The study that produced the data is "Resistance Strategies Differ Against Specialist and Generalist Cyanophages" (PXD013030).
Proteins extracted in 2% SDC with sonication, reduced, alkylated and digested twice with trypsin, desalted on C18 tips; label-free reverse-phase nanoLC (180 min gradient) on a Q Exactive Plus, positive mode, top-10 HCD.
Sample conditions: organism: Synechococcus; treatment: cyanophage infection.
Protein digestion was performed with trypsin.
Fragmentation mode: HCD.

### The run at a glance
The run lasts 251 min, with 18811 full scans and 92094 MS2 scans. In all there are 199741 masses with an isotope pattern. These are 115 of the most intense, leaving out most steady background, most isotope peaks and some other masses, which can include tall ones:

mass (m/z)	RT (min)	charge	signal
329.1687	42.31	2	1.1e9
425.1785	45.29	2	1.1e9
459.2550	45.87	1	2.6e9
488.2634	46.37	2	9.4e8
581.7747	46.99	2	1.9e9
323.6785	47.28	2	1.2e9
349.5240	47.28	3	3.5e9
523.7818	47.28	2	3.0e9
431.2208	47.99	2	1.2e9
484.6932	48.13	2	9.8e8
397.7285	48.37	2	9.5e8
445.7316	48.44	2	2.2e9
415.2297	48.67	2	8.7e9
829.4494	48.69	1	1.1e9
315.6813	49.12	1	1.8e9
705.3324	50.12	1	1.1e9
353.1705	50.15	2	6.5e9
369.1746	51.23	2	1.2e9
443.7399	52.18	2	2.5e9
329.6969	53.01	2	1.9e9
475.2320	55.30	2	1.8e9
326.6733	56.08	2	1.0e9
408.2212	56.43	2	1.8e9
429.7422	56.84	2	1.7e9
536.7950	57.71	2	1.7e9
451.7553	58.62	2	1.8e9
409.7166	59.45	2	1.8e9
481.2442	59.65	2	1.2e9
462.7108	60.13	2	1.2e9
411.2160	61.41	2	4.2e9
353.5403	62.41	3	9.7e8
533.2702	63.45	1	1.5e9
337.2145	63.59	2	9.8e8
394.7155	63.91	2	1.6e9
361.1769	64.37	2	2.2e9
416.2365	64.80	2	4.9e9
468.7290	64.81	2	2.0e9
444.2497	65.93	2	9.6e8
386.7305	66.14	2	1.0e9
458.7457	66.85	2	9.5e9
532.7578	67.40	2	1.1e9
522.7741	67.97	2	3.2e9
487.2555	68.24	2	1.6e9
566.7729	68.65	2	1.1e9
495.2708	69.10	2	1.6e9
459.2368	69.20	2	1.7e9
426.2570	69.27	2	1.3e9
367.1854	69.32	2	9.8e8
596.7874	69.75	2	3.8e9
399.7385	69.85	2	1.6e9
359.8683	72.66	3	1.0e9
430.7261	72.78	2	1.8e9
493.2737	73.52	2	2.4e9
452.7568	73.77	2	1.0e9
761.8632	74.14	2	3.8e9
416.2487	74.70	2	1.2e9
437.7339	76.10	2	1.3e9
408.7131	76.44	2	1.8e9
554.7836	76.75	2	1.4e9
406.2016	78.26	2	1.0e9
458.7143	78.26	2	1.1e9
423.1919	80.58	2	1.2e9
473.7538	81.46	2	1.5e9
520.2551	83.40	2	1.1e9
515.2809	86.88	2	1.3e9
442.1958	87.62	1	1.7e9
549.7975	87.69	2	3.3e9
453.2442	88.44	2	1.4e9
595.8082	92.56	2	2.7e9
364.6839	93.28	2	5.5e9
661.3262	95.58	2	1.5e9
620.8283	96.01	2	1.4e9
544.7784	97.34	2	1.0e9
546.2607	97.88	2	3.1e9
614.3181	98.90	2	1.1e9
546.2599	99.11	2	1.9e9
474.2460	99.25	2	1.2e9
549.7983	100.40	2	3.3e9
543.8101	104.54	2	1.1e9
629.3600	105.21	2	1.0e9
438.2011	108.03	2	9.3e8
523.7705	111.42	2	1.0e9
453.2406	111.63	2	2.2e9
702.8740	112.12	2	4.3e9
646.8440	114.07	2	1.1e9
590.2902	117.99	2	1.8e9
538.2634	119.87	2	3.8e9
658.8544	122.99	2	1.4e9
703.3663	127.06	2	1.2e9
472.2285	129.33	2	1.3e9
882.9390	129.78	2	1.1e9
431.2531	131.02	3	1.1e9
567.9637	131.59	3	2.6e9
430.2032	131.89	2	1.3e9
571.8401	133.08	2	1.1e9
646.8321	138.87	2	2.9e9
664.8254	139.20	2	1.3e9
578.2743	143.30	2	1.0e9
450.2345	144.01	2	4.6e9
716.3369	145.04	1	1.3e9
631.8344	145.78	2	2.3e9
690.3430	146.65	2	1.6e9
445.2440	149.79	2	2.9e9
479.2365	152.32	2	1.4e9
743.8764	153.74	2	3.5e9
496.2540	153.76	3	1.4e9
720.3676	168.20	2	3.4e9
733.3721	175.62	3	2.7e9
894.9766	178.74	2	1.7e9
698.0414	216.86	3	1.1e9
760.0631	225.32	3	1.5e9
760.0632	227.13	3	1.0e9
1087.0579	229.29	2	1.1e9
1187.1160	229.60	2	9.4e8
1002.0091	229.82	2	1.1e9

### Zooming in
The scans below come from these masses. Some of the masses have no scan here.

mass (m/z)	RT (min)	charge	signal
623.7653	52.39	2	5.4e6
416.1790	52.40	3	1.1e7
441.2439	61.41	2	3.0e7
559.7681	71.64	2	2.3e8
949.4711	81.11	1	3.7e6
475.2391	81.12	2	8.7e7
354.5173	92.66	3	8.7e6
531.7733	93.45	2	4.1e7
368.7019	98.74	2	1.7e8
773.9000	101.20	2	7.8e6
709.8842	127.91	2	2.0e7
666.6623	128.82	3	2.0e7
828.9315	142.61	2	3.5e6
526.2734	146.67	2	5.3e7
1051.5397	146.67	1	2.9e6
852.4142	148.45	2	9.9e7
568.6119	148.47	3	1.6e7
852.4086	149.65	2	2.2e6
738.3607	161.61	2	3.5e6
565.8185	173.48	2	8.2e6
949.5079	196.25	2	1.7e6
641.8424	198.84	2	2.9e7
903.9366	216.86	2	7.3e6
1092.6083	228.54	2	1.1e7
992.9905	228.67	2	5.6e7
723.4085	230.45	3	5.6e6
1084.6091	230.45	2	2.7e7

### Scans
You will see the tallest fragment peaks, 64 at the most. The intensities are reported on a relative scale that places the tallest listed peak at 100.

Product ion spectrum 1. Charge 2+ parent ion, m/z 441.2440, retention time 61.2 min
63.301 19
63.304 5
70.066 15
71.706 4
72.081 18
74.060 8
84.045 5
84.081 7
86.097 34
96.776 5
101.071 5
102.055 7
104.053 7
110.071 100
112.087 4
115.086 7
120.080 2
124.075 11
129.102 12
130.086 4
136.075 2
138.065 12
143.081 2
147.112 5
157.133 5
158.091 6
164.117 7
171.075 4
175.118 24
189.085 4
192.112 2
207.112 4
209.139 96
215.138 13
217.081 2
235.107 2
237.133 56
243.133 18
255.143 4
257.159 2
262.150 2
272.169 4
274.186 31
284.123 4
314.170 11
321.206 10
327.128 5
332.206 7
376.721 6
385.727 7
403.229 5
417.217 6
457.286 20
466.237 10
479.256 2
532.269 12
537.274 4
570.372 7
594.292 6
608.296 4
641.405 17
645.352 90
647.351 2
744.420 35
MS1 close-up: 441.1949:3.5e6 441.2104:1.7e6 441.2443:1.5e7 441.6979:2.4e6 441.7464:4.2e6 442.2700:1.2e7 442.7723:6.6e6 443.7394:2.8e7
Sequences that fit:
* HVLEEVR, secure, 99%
Explained peaks: imm. V 72.08; imm. E-H2O 84.05; imm. L/I 86.10; imm. E 102.06; imm. H 110.07; imm. R-NH3 112.09; y1-NH3 158.09; y1 175.12; a2 209.14; internal LE-CO 215.14; b2 237.13; internal LE 243.13; y2-NH3 257.16; y2 274.19; b3-H2O 332.21; y3 403.23; b4 479.26; y4 532.27; b5 608.30; y5 645.35; y6 744.42

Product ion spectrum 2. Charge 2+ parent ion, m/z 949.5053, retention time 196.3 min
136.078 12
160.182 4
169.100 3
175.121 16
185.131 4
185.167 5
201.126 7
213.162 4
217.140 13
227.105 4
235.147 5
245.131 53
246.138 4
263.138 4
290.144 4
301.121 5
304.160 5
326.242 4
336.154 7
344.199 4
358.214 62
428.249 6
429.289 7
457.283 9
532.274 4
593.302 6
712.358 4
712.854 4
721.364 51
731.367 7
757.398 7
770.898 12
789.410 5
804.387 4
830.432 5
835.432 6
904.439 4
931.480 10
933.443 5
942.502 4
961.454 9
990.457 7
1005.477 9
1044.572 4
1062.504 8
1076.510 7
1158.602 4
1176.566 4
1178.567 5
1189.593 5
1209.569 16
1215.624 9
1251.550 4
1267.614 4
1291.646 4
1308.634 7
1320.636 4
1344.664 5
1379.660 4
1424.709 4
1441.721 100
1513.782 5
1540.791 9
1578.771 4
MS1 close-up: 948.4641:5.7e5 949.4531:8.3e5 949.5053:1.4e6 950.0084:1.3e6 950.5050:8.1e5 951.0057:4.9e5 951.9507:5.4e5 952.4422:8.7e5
Sequences that fit:
* MLIVPEGNLTVQELADR, secure, 99%
Explained peaks: b2 245.13; y2 290.14; internal LIV 326.24; b3 358.21; internal NLTV 428.25; a4 429.29; b4 457.28; y13-H2O++ 712.36; y13-NH3++ 712.85; y13++ 721.36; y6 731.37; y14++ 770.90; y7 830.43; y8 931.48; y9 1044.57; y10 1158.60; y11 1215.62; y12 1344.66; y13 1441.72; y14 1540.79

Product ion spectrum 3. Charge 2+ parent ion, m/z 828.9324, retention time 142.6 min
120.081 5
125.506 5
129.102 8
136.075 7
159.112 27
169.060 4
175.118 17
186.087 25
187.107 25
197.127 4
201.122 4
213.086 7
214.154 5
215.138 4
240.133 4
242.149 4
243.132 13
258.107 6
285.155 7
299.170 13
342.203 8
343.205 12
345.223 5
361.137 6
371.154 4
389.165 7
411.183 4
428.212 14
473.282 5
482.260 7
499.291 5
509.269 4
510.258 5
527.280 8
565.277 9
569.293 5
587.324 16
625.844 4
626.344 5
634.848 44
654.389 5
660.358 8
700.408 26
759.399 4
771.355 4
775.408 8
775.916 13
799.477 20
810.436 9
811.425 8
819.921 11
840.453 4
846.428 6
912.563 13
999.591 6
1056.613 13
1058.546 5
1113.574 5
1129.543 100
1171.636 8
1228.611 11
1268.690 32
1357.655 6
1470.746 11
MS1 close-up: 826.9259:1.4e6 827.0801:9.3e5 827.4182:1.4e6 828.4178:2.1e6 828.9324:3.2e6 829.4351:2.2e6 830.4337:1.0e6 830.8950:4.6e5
Sequences that fit:
* SVSDPDGSLVLNQAVR, secure, 99%
Explained peaks: a2 159.11; y1 175.12; b2 187.11; internal SL 201.12; internal DP 213.09; internal QAV 299.17; y3 345.22; b4-H2O 371.15; b4 389.17; y4 473.28; internal PDGSLV 569.29; y5 587.32; y12-H2O++ 625.84; y12-H2O++ isotope 626.34; y12++ 634.85; y6 700.41; y7 799.48; precursor-H2O++ 819.92; y8 912.56; y9 999.59; y10 1056.61; y11 1171.64; y12 1268.69; y14 1470.75

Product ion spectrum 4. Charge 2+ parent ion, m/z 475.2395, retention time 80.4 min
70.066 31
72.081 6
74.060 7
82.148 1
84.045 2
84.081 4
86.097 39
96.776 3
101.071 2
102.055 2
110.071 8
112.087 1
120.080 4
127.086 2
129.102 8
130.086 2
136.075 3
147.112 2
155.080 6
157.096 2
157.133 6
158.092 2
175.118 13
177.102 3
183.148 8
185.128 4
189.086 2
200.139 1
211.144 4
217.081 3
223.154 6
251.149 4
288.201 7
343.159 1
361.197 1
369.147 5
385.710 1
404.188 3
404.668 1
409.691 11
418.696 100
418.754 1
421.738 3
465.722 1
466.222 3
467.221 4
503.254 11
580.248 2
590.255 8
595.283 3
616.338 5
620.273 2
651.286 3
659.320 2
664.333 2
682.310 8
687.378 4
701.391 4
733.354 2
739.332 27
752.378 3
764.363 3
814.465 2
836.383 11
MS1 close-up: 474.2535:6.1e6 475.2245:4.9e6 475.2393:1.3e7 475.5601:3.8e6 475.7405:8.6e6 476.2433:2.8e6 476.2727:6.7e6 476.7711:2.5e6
Sequences that fit:
* LPGSQYER, secure, 99%
Explained peaks: imm. P 70.07; imm. E-H2O 84.05; imm. L/I 86.10; imm. Q 101.07; imm. E 102.06; imm. R-NH3 112.09; internal PG-CO 127.09; imm. Y 136.08; internal PG 155.08; y1-NH3 158.09; y1 175.12; a2 183.15; b2 211.14; y7-H2O++ 409.69; y7++ 418.70; b5-NH3 466.22; y3 467.22; y4 595.28; y5 682.31; y6 739.33; y7 836.38

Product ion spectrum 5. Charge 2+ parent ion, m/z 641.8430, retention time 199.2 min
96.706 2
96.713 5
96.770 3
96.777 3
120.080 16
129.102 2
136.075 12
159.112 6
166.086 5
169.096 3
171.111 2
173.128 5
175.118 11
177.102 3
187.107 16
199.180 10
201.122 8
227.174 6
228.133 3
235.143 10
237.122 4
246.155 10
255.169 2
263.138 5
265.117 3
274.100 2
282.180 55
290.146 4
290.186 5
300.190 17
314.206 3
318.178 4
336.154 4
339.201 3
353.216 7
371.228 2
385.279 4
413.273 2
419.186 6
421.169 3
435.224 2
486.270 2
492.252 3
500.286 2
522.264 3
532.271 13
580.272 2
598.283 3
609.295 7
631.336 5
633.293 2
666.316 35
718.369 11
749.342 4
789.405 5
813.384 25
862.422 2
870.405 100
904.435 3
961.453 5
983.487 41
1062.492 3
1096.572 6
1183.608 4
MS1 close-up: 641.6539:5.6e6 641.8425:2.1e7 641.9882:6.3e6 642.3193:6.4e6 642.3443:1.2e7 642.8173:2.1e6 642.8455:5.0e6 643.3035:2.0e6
Sequences that fit:
* VTLVGFGSFEAR, secure, 99%
Explained peaks: imm. F 120.08; a2 173.13; y1 175.12; b2 201.12; y2 246.16; b3 314.21; internal TLVG 371.23; a4 385.28; b4 413.27; internal GSFE 421.17; y4 522.26; y5 609.30; y6 666.32; y7 813.38; y8 870.41; y11 1183.61

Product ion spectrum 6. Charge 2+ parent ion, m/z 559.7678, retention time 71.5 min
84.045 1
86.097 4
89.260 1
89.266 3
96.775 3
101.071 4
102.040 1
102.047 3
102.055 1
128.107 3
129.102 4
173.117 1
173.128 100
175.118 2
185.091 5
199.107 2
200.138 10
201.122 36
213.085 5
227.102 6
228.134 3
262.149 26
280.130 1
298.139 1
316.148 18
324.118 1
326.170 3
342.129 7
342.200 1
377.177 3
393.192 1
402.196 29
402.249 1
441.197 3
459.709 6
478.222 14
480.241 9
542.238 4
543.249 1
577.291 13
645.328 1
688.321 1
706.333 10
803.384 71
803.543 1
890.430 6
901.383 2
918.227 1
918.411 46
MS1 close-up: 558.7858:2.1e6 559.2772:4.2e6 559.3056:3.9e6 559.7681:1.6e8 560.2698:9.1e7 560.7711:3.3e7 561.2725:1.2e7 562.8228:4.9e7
Sequences that fit: no reliable match

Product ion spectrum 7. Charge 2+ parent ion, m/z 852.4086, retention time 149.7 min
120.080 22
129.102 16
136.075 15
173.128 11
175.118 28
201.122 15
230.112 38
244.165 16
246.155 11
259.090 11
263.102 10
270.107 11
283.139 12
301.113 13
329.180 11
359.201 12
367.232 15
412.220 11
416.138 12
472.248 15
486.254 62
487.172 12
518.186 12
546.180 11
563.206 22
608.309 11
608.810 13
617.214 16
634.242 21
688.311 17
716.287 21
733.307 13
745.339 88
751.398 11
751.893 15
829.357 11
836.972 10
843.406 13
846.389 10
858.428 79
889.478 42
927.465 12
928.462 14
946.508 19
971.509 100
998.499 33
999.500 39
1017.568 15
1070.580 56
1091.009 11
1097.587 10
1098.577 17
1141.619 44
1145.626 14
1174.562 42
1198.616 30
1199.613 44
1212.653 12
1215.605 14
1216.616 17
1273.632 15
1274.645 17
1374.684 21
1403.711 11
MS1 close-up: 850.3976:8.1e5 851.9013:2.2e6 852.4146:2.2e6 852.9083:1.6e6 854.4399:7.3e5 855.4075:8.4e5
Sequences that fit: unknown

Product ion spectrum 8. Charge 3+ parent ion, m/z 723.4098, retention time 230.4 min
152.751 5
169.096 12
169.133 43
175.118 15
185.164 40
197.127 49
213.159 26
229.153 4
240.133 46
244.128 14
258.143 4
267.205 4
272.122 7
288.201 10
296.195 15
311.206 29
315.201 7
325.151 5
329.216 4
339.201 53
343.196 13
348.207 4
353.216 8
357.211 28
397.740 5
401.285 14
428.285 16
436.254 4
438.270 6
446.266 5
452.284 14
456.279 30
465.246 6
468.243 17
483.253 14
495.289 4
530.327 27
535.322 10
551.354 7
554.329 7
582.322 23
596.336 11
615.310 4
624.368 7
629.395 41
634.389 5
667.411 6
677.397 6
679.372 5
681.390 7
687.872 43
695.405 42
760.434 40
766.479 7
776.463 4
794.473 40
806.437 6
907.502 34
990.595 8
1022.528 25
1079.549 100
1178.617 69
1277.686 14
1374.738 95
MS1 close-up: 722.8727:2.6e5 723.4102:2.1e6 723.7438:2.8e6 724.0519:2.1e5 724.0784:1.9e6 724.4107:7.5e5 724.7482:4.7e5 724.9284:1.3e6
Sequences that fit:
* IVSGVPAAVPVVGDFMVELLR, secure, 99%
Explained peaks: internal PA 169.10; internal VP-CO 169.13; y1 175.12; a2 185.16; internal VP 197.13; b2 213.16; internal PAA 240.13; internal VSG 244.13; internal VGD 272.12; y2 288.20; internal VPV 296.20; y5++ 315.20; a4 329.22; b4-H2O 339.20; internal VSGV 343.20; internal PVVG 353.22; b4 357.21; y3 401.29; a5 428.29; internal PAAVP 436.25; b5-H2O 438.27; b5 456.28; internal PVVGD 468.24; y4 530.33; b6-H2O 535.32; internal PVVGDF 615.31; b7 624.37; y5 629.40; a8 667.41; b8-H2O 677.40; y12++ 687.87; b8 695.41; y6 760.43; a9 766.48; b9-H2O 776.46; b9 794.47; y7 907.50; b11 990.60; y8 1022.53; y9 1079.55; y10 1178.62; y11 1277.69; y12 1374.74

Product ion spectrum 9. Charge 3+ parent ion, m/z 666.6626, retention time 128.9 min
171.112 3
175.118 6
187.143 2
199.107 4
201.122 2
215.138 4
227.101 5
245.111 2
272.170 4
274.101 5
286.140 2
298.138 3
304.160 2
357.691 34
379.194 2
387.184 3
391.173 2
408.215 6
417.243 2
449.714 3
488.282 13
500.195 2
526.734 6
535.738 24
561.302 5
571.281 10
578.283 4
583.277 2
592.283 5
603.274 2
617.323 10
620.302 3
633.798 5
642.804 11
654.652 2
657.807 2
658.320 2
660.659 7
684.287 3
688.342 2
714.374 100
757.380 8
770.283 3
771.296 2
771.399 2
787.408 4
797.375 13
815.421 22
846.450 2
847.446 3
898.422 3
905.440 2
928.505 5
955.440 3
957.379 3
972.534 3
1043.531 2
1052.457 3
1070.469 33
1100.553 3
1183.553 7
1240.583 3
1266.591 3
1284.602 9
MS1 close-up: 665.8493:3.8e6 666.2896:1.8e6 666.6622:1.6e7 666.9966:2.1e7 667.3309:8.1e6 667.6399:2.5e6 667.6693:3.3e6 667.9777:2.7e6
Sequences that fit: not identified

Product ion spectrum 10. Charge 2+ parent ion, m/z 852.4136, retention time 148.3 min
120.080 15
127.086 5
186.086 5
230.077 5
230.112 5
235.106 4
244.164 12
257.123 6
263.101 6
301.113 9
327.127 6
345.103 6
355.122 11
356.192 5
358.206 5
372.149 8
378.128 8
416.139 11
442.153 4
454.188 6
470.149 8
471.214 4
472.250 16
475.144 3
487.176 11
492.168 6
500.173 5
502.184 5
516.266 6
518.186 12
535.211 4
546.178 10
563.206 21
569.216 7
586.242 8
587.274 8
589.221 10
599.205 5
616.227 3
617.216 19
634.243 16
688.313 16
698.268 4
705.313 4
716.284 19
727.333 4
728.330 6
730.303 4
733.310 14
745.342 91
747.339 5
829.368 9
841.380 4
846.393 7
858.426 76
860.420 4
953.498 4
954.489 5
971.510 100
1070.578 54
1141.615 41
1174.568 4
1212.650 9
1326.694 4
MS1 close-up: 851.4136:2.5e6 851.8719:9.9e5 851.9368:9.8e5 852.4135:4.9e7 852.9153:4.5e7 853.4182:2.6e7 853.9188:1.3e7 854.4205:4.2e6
Sequences that fit: no confident match

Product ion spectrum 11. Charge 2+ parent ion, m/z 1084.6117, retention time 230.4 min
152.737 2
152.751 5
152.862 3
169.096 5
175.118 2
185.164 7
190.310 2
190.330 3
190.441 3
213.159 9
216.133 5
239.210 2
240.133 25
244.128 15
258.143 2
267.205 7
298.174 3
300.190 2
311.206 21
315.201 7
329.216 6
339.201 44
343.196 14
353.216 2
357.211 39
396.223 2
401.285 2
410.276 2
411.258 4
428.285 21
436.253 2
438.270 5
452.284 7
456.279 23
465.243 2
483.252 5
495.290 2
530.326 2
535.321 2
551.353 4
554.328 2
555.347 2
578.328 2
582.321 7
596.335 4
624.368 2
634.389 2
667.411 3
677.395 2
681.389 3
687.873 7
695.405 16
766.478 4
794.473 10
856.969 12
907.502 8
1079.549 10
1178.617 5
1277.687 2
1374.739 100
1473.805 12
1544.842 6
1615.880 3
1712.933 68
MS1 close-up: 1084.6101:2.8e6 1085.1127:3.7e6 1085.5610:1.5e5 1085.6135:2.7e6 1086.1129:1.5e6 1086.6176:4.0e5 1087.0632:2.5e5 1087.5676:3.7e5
Same neutral mass as scan 8, at another charge and at about the same time. The peaks in common include that scan's y3, y4, y7, y9, y10, y11, y12 and y12++.
Sequences that fit:
* IVSGVPAAVPVVGDFMVELLR, secure, 99%
Explained peaks: internal PA 169.10; y1 175.12; a2 185.16; b2 213.16; internal PAA 240.13; internal VSG 244.13; b3 300.19; a4 329.22; b4-H2O 339.20; internal VSGV 343.20; internal PVVG 353.22; b4 357.21; y3 401.29; a5 428.29; internal PAAVP 436.25; b5-H2O 438.27; b5 456.28; y4 530.33; b6-H2O 535.32; b7 624.37; a8 667.41; b8-H2O 677.40; y12++ 687.87; b8 695.41; a9 766.48; b9 794.47; y16++ 856.97; y7 907.50; y9 1079.55; y10 1178.62; y11 1277.69; y12 1374.74; y13 1473.81; y14 1544.84; y15 1615.88; y16 1712.93

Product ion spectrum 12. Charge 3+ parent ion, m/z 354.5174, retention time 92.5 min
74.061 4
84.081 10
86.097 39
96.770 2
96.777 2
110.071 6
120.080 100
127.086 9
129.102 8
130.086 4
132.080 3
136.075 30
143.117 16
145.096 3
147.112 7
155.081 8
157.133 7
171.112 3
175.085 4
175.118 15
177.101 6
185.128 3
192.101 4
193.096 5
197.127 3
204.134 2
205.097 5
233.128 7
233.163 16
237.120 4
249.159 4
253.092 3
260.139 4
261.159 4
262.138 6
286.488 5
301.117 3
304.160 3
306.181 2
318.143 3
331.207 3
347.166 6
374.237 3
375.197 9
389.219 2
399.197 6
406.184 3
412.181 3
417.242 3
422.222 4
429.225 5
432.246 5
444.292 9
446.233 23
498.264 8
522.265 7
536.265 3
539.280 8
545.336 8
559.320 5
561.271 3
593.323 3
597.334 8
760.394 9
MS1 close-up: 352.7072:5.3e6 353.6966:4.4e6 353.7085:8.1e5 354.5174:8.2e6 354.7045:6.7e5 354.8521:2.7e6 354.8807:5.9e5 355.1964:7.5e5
Sequences that fit:
* FGPYVVHDK, secure, 99%
Explained peaks: y1++ 74.06; imm. K-NH3 84.08; imm. H 110.07; imm. F 120.08; y1-H2O 129.10; y1-NH3 130.09; imm. Y 136.08; y1 147.11; a2 177.10; b2 205.10; y2 262.14; y7+++ 286.49; internal GPY 318.14; y3 399.20; y7++ 429.23; y4 498.26; y5 597.33; y6 760.39

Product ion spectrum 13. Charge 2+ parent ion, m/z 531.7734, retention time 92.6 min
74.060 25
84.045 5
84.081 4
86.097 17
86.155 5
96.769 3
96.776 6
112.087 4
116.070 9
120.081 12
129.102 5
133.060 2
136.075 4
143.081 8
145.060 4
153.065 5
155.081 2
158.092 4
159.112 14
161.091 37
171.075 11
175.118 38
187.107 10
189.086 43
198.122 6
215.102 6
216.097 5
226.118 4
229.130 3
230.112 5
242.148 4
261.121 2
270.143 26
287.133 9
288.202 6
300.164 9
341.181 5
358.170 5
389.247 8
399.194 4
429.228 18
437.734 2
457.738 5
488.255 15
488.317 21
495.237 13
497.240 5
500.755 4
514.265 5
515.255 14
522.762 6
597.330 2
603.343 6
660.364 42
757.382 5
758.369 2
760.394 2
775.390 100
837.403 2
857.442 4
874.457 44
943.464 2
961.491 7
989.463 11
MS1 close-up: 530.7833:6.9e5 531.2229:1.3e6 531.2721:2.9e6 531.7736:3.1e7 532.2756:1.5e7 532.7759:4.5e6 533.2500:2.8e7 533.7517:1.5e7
Sequences that fit:
* FGPYVVHDK via the M+1 peak, favoured, 75%
Explained peaks: imm. K-NH3 84.08; imm. F 120.08; y1-H2O 129.10; imm. Y 136.08; y3 399.19; y7++ 429.23; y8++ 457.74; precursor-NH3++ 522.76; y5 597.33; y6 760.39; y7 857.44

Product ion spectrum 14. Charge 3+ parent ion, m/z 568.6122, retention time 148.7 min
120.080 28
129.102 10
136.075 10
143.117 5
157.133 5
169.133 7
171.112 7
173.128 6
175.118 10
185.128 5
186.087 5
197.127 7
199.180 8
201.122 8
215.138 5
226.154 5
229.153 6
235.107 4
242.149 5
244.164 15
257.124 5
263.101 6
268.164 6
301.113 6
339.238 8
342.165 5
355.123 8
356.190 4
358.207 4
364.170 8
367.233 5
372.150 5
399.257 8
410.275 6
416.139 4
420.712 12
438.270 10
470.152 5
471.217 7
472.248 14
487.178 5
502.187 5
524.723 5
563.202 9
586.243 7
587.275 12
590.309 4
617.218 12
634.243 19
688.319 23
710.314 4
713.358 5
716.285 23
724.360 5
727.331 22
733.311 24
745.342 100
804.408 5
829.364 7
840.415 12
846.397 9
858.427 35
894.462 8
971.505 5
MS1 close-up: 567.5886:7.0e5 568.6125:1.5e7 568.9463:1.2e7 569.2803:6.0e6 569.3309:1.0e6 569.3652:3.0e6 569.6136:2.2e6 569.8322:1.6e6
Sequences that fit: no confident match

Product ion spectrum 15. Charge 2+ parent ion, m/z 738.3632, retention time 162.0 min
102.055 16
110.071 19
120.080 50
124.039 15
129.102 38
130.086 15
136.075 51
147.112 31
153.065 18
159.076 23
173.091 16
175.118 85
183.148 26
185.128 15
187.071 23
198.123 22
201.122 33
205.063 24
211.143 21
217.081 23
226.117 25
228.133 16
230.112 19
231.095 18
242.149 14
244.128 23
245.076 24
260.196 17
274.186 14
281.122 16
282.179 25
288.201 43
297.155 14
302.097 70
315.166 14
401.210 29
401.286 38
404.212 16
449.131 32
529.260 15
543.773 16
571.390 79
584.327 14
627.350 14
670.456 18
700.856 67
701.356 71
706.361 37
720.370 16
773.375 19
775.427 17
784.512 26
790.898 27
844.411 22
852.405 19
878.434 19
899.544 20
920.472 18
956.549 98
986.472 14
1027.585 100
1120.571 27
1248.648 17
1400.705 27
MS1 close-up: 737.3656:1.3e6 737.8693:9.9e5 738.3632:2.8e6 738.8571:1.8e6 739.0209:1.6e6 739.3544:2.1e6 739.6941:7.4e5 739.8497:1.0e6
Sequences that fit:
* DEGM(+15.99)AGDNVGLLLR, secure, 99%
Explained peaks: imm. E 102.06; y1 175.12; a2 217.08; b2 245.08; y2 288.20; b3 302.10; y3 401.29; b4 449.13; y5 571.39; y6 670.46; precursor-CH4SO++ 706.36; y9 956.55; y10 1027.59

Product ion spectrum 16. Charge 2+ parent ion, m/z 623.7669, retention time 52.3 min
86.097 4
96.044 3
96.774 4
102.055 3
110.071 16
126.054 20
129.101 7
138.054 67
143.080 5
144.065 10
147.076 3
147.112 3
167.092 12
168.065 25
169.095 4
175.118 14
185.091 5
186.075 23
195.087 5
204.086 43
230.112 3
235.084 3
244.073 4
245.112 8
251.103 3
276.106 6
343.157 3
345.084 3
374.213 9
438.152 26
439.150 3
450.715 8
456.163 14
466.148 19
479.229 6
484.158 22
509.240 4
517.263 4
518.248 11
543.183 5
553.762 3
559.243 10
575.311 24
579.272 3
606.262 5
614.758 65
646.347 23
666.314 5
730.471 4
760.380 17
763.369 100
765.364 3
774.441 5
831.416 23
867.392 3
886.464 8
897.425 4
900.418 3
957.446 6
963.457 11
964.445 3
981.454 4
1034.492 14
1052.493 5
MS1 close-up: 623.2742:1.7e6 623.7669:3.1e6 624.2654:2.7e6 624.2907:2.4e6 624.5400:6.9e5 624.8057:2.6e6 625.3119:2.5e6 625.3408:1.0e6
Sequences that fit:
* EC(+57.02)GHPYEAGAR, secure, 99%
Explained peaks: a1 102.06; imm. H 110.07; y1 175.12; y4 374.21; y8++ 450.72; a4 456.16; b4-H2O 466.15; y9++ 479.23; b4 484.16; y10++ 559.24; precursor-H2O++ 614.76; y6 666.31; y7 763.37; y8 900.42; y9 957.45

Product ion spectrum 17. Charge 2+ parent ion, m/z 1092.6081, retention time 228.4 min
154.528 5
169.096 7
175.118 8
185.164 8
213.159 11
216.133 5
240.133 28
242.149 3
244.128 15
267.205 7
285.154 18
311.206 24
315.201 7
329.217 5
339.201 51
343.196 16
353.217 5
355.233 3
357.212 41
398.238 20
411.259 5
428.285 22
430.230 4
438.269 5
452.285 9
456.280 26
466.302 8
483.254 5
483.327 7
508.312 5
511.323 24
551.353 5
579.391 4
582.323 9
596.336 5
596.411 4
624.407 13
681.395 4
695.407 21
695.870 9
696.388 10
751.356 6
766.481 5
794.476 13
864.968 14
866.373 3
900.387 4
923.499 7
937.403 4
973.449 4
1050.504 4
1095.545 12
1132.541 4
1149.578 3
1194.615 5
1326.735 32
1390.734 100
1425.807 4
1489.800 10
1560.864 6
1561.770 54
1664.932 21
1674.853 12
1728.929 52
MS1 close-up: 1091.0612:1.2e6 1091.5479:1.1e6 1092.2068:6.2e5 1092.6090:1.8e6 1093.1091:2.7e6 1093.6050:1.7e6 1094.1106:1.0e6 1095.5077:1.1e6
Compared with scan 11, the neutral mass is about 15.99 Da heavier. The peaks in common include scan 11's b2, b4, b5, b8, b9 and y1. Shifted by that mass, divided by the ion's charge: scan 11's y7 to 923.50, y9 to 1095.55, y10 to 1194.62, y12 to 1390.73, y12++ to 695.87.
Sequences that fit:
* IVSGVPAAVPVVGDFM(+15.99)VELLR, secure, 99%
Explained peaks: internal PA 169.10; y1 175.12; a2 185.16; b2 213.16; internal PAA 240.13; internal AAV 242.15; internal VSG 244.13; a4 329.22; b4-H2O 339.20; internal VSGV 343.20; internal PVVG 353.22; b4 357.21; a5 428.29; b5-H2O 438.27; b5 456.28; b8 695.41; y12++ 695.87; a9 766.48; b9 794.48; y16++ 864.97; y7 923.50; y9 1095.55; y10 1194.62; y12-CH4SO 1326.74; y12 1390.73; y13-CH4SO 1425.81; y13 1489.80; y16-CH4SO 1664.93; y16 1728.93

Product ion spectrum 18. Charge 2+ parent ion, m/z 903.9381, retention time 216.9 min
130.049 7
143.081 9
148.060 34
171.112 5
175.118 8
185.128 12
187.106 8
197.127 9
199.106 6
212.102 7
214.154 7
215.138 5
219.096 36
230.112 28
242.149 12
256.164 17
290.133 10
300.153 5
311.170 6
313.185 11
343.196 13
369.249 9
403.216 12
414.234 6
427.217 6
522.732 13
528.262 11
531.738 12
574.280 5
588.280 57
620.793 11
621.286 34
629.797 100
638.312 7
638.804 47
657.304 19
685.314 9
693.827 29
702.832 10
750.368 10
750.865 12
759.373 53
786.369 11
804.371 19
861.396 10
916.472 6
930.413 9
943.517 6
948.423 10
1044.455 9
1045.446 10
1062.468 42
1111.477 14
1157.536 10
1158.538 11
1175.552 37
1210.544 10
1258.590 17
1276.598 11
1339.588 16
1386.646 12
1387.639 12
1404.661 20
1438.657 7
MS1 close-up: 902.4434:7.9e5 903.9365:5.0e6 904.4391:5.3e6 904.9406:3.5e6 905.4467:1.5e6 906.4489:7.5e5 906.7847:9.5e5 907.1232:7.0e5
Sequences that fit:
* TPTLDEFGSNLTQLAAE, probable, 95%
Explained peaks: y1-H2O 130.05; y1 148.06; a2 171.11; b2 199.11; y2 219.10; internal LAA 256.16; y3 290.13; b3 300.15; internal QLA 313.19; internal LTQ 343.20; y4 403.22; internal TQLA 414.23; internal PTLD 427.22; b5 528.26; b6 657.30; b7-H2O 786.37; b7 804.37; b8 861.40; b9-H2O 930.41; b9 948.42; b10-H2O 1044.46; b10-NH3 1045.45; b10 1062.47; b11-H2O 1157.54; b11-H2O isotope 1158.54; b11 1175.55; b12-H2O 1258.59; b12 1276.60; b13-H2O 1386.65; b13-NH3 1387.64; b13 1404.66

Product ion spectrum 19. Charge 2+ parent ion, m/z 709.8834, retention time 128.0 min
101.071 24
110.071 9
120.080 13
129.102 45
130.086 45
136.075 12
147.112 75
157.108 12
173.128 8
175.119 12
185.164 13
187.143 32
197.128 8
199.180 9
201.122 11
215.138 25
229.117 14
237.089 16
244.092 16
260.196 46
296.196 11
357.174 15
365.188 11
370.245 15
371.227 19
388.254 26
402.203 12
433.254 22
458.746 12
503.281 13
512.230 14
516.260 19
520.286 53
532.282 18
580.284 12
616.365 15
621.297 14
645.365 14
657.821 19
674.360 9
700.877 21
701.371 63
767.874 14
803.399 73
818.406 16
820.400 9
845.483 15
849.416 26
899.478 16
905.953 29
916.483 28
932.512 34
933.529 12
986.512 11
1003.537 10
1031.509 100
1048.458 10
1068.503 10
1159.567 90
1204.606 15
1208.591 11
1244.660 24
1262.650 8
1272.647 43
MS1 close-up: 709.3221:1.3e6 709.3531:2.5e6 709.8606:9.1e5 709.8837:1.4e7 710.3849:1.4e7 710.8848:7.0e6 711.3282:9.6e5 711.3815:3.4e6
Sequences that fit:
* RYLSPGELDQIK, secure, 99%
Explained peaks: imm. Q 101.07; y1-H2O 129.10; y1-NH3 130.09; imm. Y 136.08; y1 147.11; internal LS-CO 173.13; internal LS 201.12; internal LD 229.12; internal DQ 244.09; y2 260.20; internal LDQ 357.17; y3-H2O 370.25; y3-NH3 371.23; y3 388.25; b7++ 402.20; b3 433.25; b8++ 458.75; y4 503.28; internal PGELD 512.23; b9++ 516.26; b4 520.29; b10++ 580.28; y5 616.37; b6 674.36; precursor-H2O++ 700.88; precursor-NH3++ 701.37; b7 803.40; y8 899.48; b8 916.48; y9 986.51; b9 1031.51; b10 1159.57; a11 1244.66; y11 1262.65; b11 1272.65

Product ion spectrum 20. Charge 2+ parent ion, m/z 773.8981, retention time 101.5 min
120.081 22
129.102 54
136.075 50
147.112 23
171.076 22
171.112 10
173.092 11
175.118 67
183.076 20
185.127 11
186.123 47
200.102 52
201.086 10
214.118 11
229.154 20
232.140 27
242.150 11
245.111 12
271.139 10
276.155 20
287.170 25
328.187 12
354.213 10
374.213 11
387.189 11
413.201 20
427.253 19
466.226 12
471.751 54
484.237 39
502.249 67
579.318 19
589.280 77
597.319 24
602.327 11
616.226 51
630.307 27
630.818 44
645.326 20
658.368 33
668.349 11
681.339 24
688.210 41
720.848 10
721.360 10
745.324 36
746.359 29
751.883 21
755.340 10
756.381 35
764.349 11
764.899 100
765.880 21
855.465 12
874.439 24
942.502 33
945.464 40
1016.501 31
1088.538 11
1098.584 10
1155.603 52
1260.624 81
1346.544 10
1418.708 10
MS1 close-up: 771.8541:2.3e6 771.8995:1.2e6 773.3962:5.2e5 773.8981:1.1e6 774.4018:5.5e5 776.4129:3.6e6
Sequences that fit: unidentified

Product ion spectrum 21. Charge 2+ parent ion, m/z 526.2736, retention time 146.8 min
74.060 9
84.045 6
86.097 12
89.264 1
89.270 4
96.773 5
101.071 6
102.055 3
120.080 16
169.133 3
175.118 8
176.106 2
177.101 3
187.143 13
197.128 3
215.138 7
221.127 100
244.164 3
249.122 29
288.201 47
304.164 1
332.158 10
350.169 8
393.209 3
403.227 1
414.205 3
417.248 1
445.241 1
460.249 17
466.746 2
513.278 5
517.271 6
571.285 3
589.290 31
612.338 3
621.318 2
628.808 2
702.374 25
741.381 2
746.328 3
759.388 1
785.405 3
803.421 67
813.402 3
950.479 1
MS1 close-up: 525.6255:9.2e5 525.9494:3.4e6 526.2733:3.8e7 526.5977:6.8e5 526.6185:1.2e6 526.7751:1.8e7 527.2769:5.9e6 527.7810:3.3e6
Sequences that fit:
* TFTLEGDLR, secure, 99%
Explained peaks: a1 74.06; imm. E-H2O 84.05; imm. L/I 86.10; imm. E 102.06; imm. F 120.08; y1 175.12; internal TL-CO 187.14; internal TL-H2O 197.13; internal TL 215.14; a2 221.13; b2 249.12; y2 288.20; b3-H2O 332.16; b3 350.17; y7-H2O++ 393.21; y3 403.23; b4-H2O 445.24; y4 460.25; y8-H2O++ 466.75; precursor-H2O++ 517.27; y5-H2O 571.29; y5 589.29; y6 702.37; b7-H2O 746.33; y7-H2O 785.41; y7 803.42

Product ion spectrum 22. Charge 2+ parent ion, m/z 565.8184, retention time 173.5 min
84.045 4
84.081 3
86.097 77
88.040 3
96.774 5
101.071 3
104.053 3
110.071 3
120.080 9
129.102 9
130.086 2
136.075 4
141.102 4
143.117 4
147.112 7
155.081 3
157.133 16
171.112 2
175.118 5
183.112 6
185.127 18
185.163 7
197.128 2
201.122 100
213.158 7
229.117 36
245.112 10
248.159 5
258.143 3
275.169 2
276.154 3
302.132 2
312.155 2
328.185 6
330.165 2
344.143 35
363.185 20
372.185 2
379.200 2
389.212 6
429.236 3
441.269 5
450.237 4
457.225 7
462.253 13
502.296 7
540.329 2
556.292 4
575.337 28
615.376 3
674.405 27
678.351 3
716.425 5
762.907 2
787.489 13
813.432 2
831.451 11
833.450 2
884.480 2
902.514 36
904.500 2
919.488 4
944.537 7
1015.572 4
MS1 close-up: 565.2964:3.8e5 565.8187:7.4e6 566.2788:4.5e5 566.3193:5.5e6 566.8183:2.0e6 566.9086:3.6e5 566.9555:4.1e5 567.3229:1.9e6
Sequences that fit: no peptide assigned

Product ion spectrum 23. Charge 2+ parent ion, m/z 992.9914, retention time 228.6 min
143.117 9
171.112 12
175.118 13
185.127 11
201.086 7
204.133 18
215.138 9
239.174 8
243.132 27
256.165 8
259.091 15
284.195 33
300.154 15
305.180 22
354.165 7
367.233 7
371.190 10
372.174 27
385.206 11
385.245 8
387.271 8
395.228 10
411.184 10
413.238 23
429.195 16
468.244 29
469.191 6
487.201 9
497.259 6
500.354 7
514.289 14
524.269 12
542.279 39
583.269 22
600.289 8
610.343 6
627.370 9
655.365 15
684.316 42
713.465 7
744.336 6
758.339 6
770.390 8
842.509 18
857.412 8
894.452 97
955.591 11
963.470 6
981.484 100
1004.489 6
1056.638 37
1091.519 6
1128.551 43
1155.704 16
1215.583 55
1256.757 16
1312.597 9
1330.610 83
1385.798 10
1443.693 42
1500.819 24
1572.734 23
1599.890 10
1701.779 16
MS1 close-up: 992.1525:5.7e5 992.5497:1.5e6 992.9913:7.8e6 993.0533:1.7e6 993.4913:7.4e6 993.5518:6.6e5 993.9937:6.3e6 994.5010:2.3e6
Sequences that fit:
* GLIEELDSFSPITDYTGK, secure, 99%
Explained peaks: a2 143.12; b2 171.11; y2 204.13; internal IT 215.14; internal IE 243.13; internal EE 259.09; b3 284.20; y3 305.18; internal IEE-H2O 354.17; internal IEE 372.17; a4 385.25; b4-H2O 395.23; b4 413.24; y4 468.24; internal EELD 487.20; b5-H2O 524.27; b5 542.28; y5 583.27; a6 627.37; b6 655.37; y6 684.32; b7 770.39; y8 894.45; y9-H2O 963.47; y9 981.48; b9 1004.49; b10 1091.52; y10 1128.55; y11 1215.58; y12-H2O 1312.60; y12 1330.61; y13 1443.69; y14 1572.73; y15 1701.78

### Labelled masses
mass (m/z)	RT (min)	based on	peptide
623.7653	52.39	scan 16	EC(+57.02)GHPYEAGAR
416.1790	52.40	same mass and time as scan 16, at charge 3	EC(+57.02)GHPYEAGAR
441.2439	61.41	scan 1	HVLEEVR
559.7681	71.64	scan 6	no label
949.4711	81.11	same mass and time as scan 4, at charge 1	LPGSQYER
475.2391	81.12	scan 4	LPGSQYER
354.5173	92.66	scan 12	FGPYVVHDK
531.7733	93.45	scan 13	FGPYVVHDK via the M+1 peak (uncertain)
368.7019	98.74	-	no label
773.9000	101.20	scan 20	no label
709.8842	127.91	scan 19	RYLSPGELDQIK
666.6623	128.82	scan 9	no label
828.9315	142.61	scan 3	SVSDPDGSLVLNQAVR
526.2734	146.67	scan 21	TFTLEGDLR
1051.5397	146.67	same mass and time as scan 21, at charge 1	TFTLEGDLR
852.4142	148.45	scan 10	no label
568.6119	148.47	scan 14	no label
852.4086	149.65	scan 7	no label
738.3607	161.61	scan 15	DEGM(+15.99)AGDNVGLLLR
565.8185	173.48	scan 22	no label
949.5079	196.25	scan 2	MLIVPEGNLTVQELADR
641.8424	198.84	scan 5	VTLVGFGSFEAR
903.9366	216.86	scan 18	TPTLDEFGSNLTQLAAE
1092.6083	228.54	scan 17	IVSGVPAAVPVVGDFM(+15.99)VELLR
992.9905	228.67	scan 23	GLIEELDSFSPITDYTGK
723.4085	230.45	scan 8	IVSGVPAAVPVVGDFMVELLR
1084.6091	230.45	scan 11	IVSGVPAAVPVVGDFMVELLR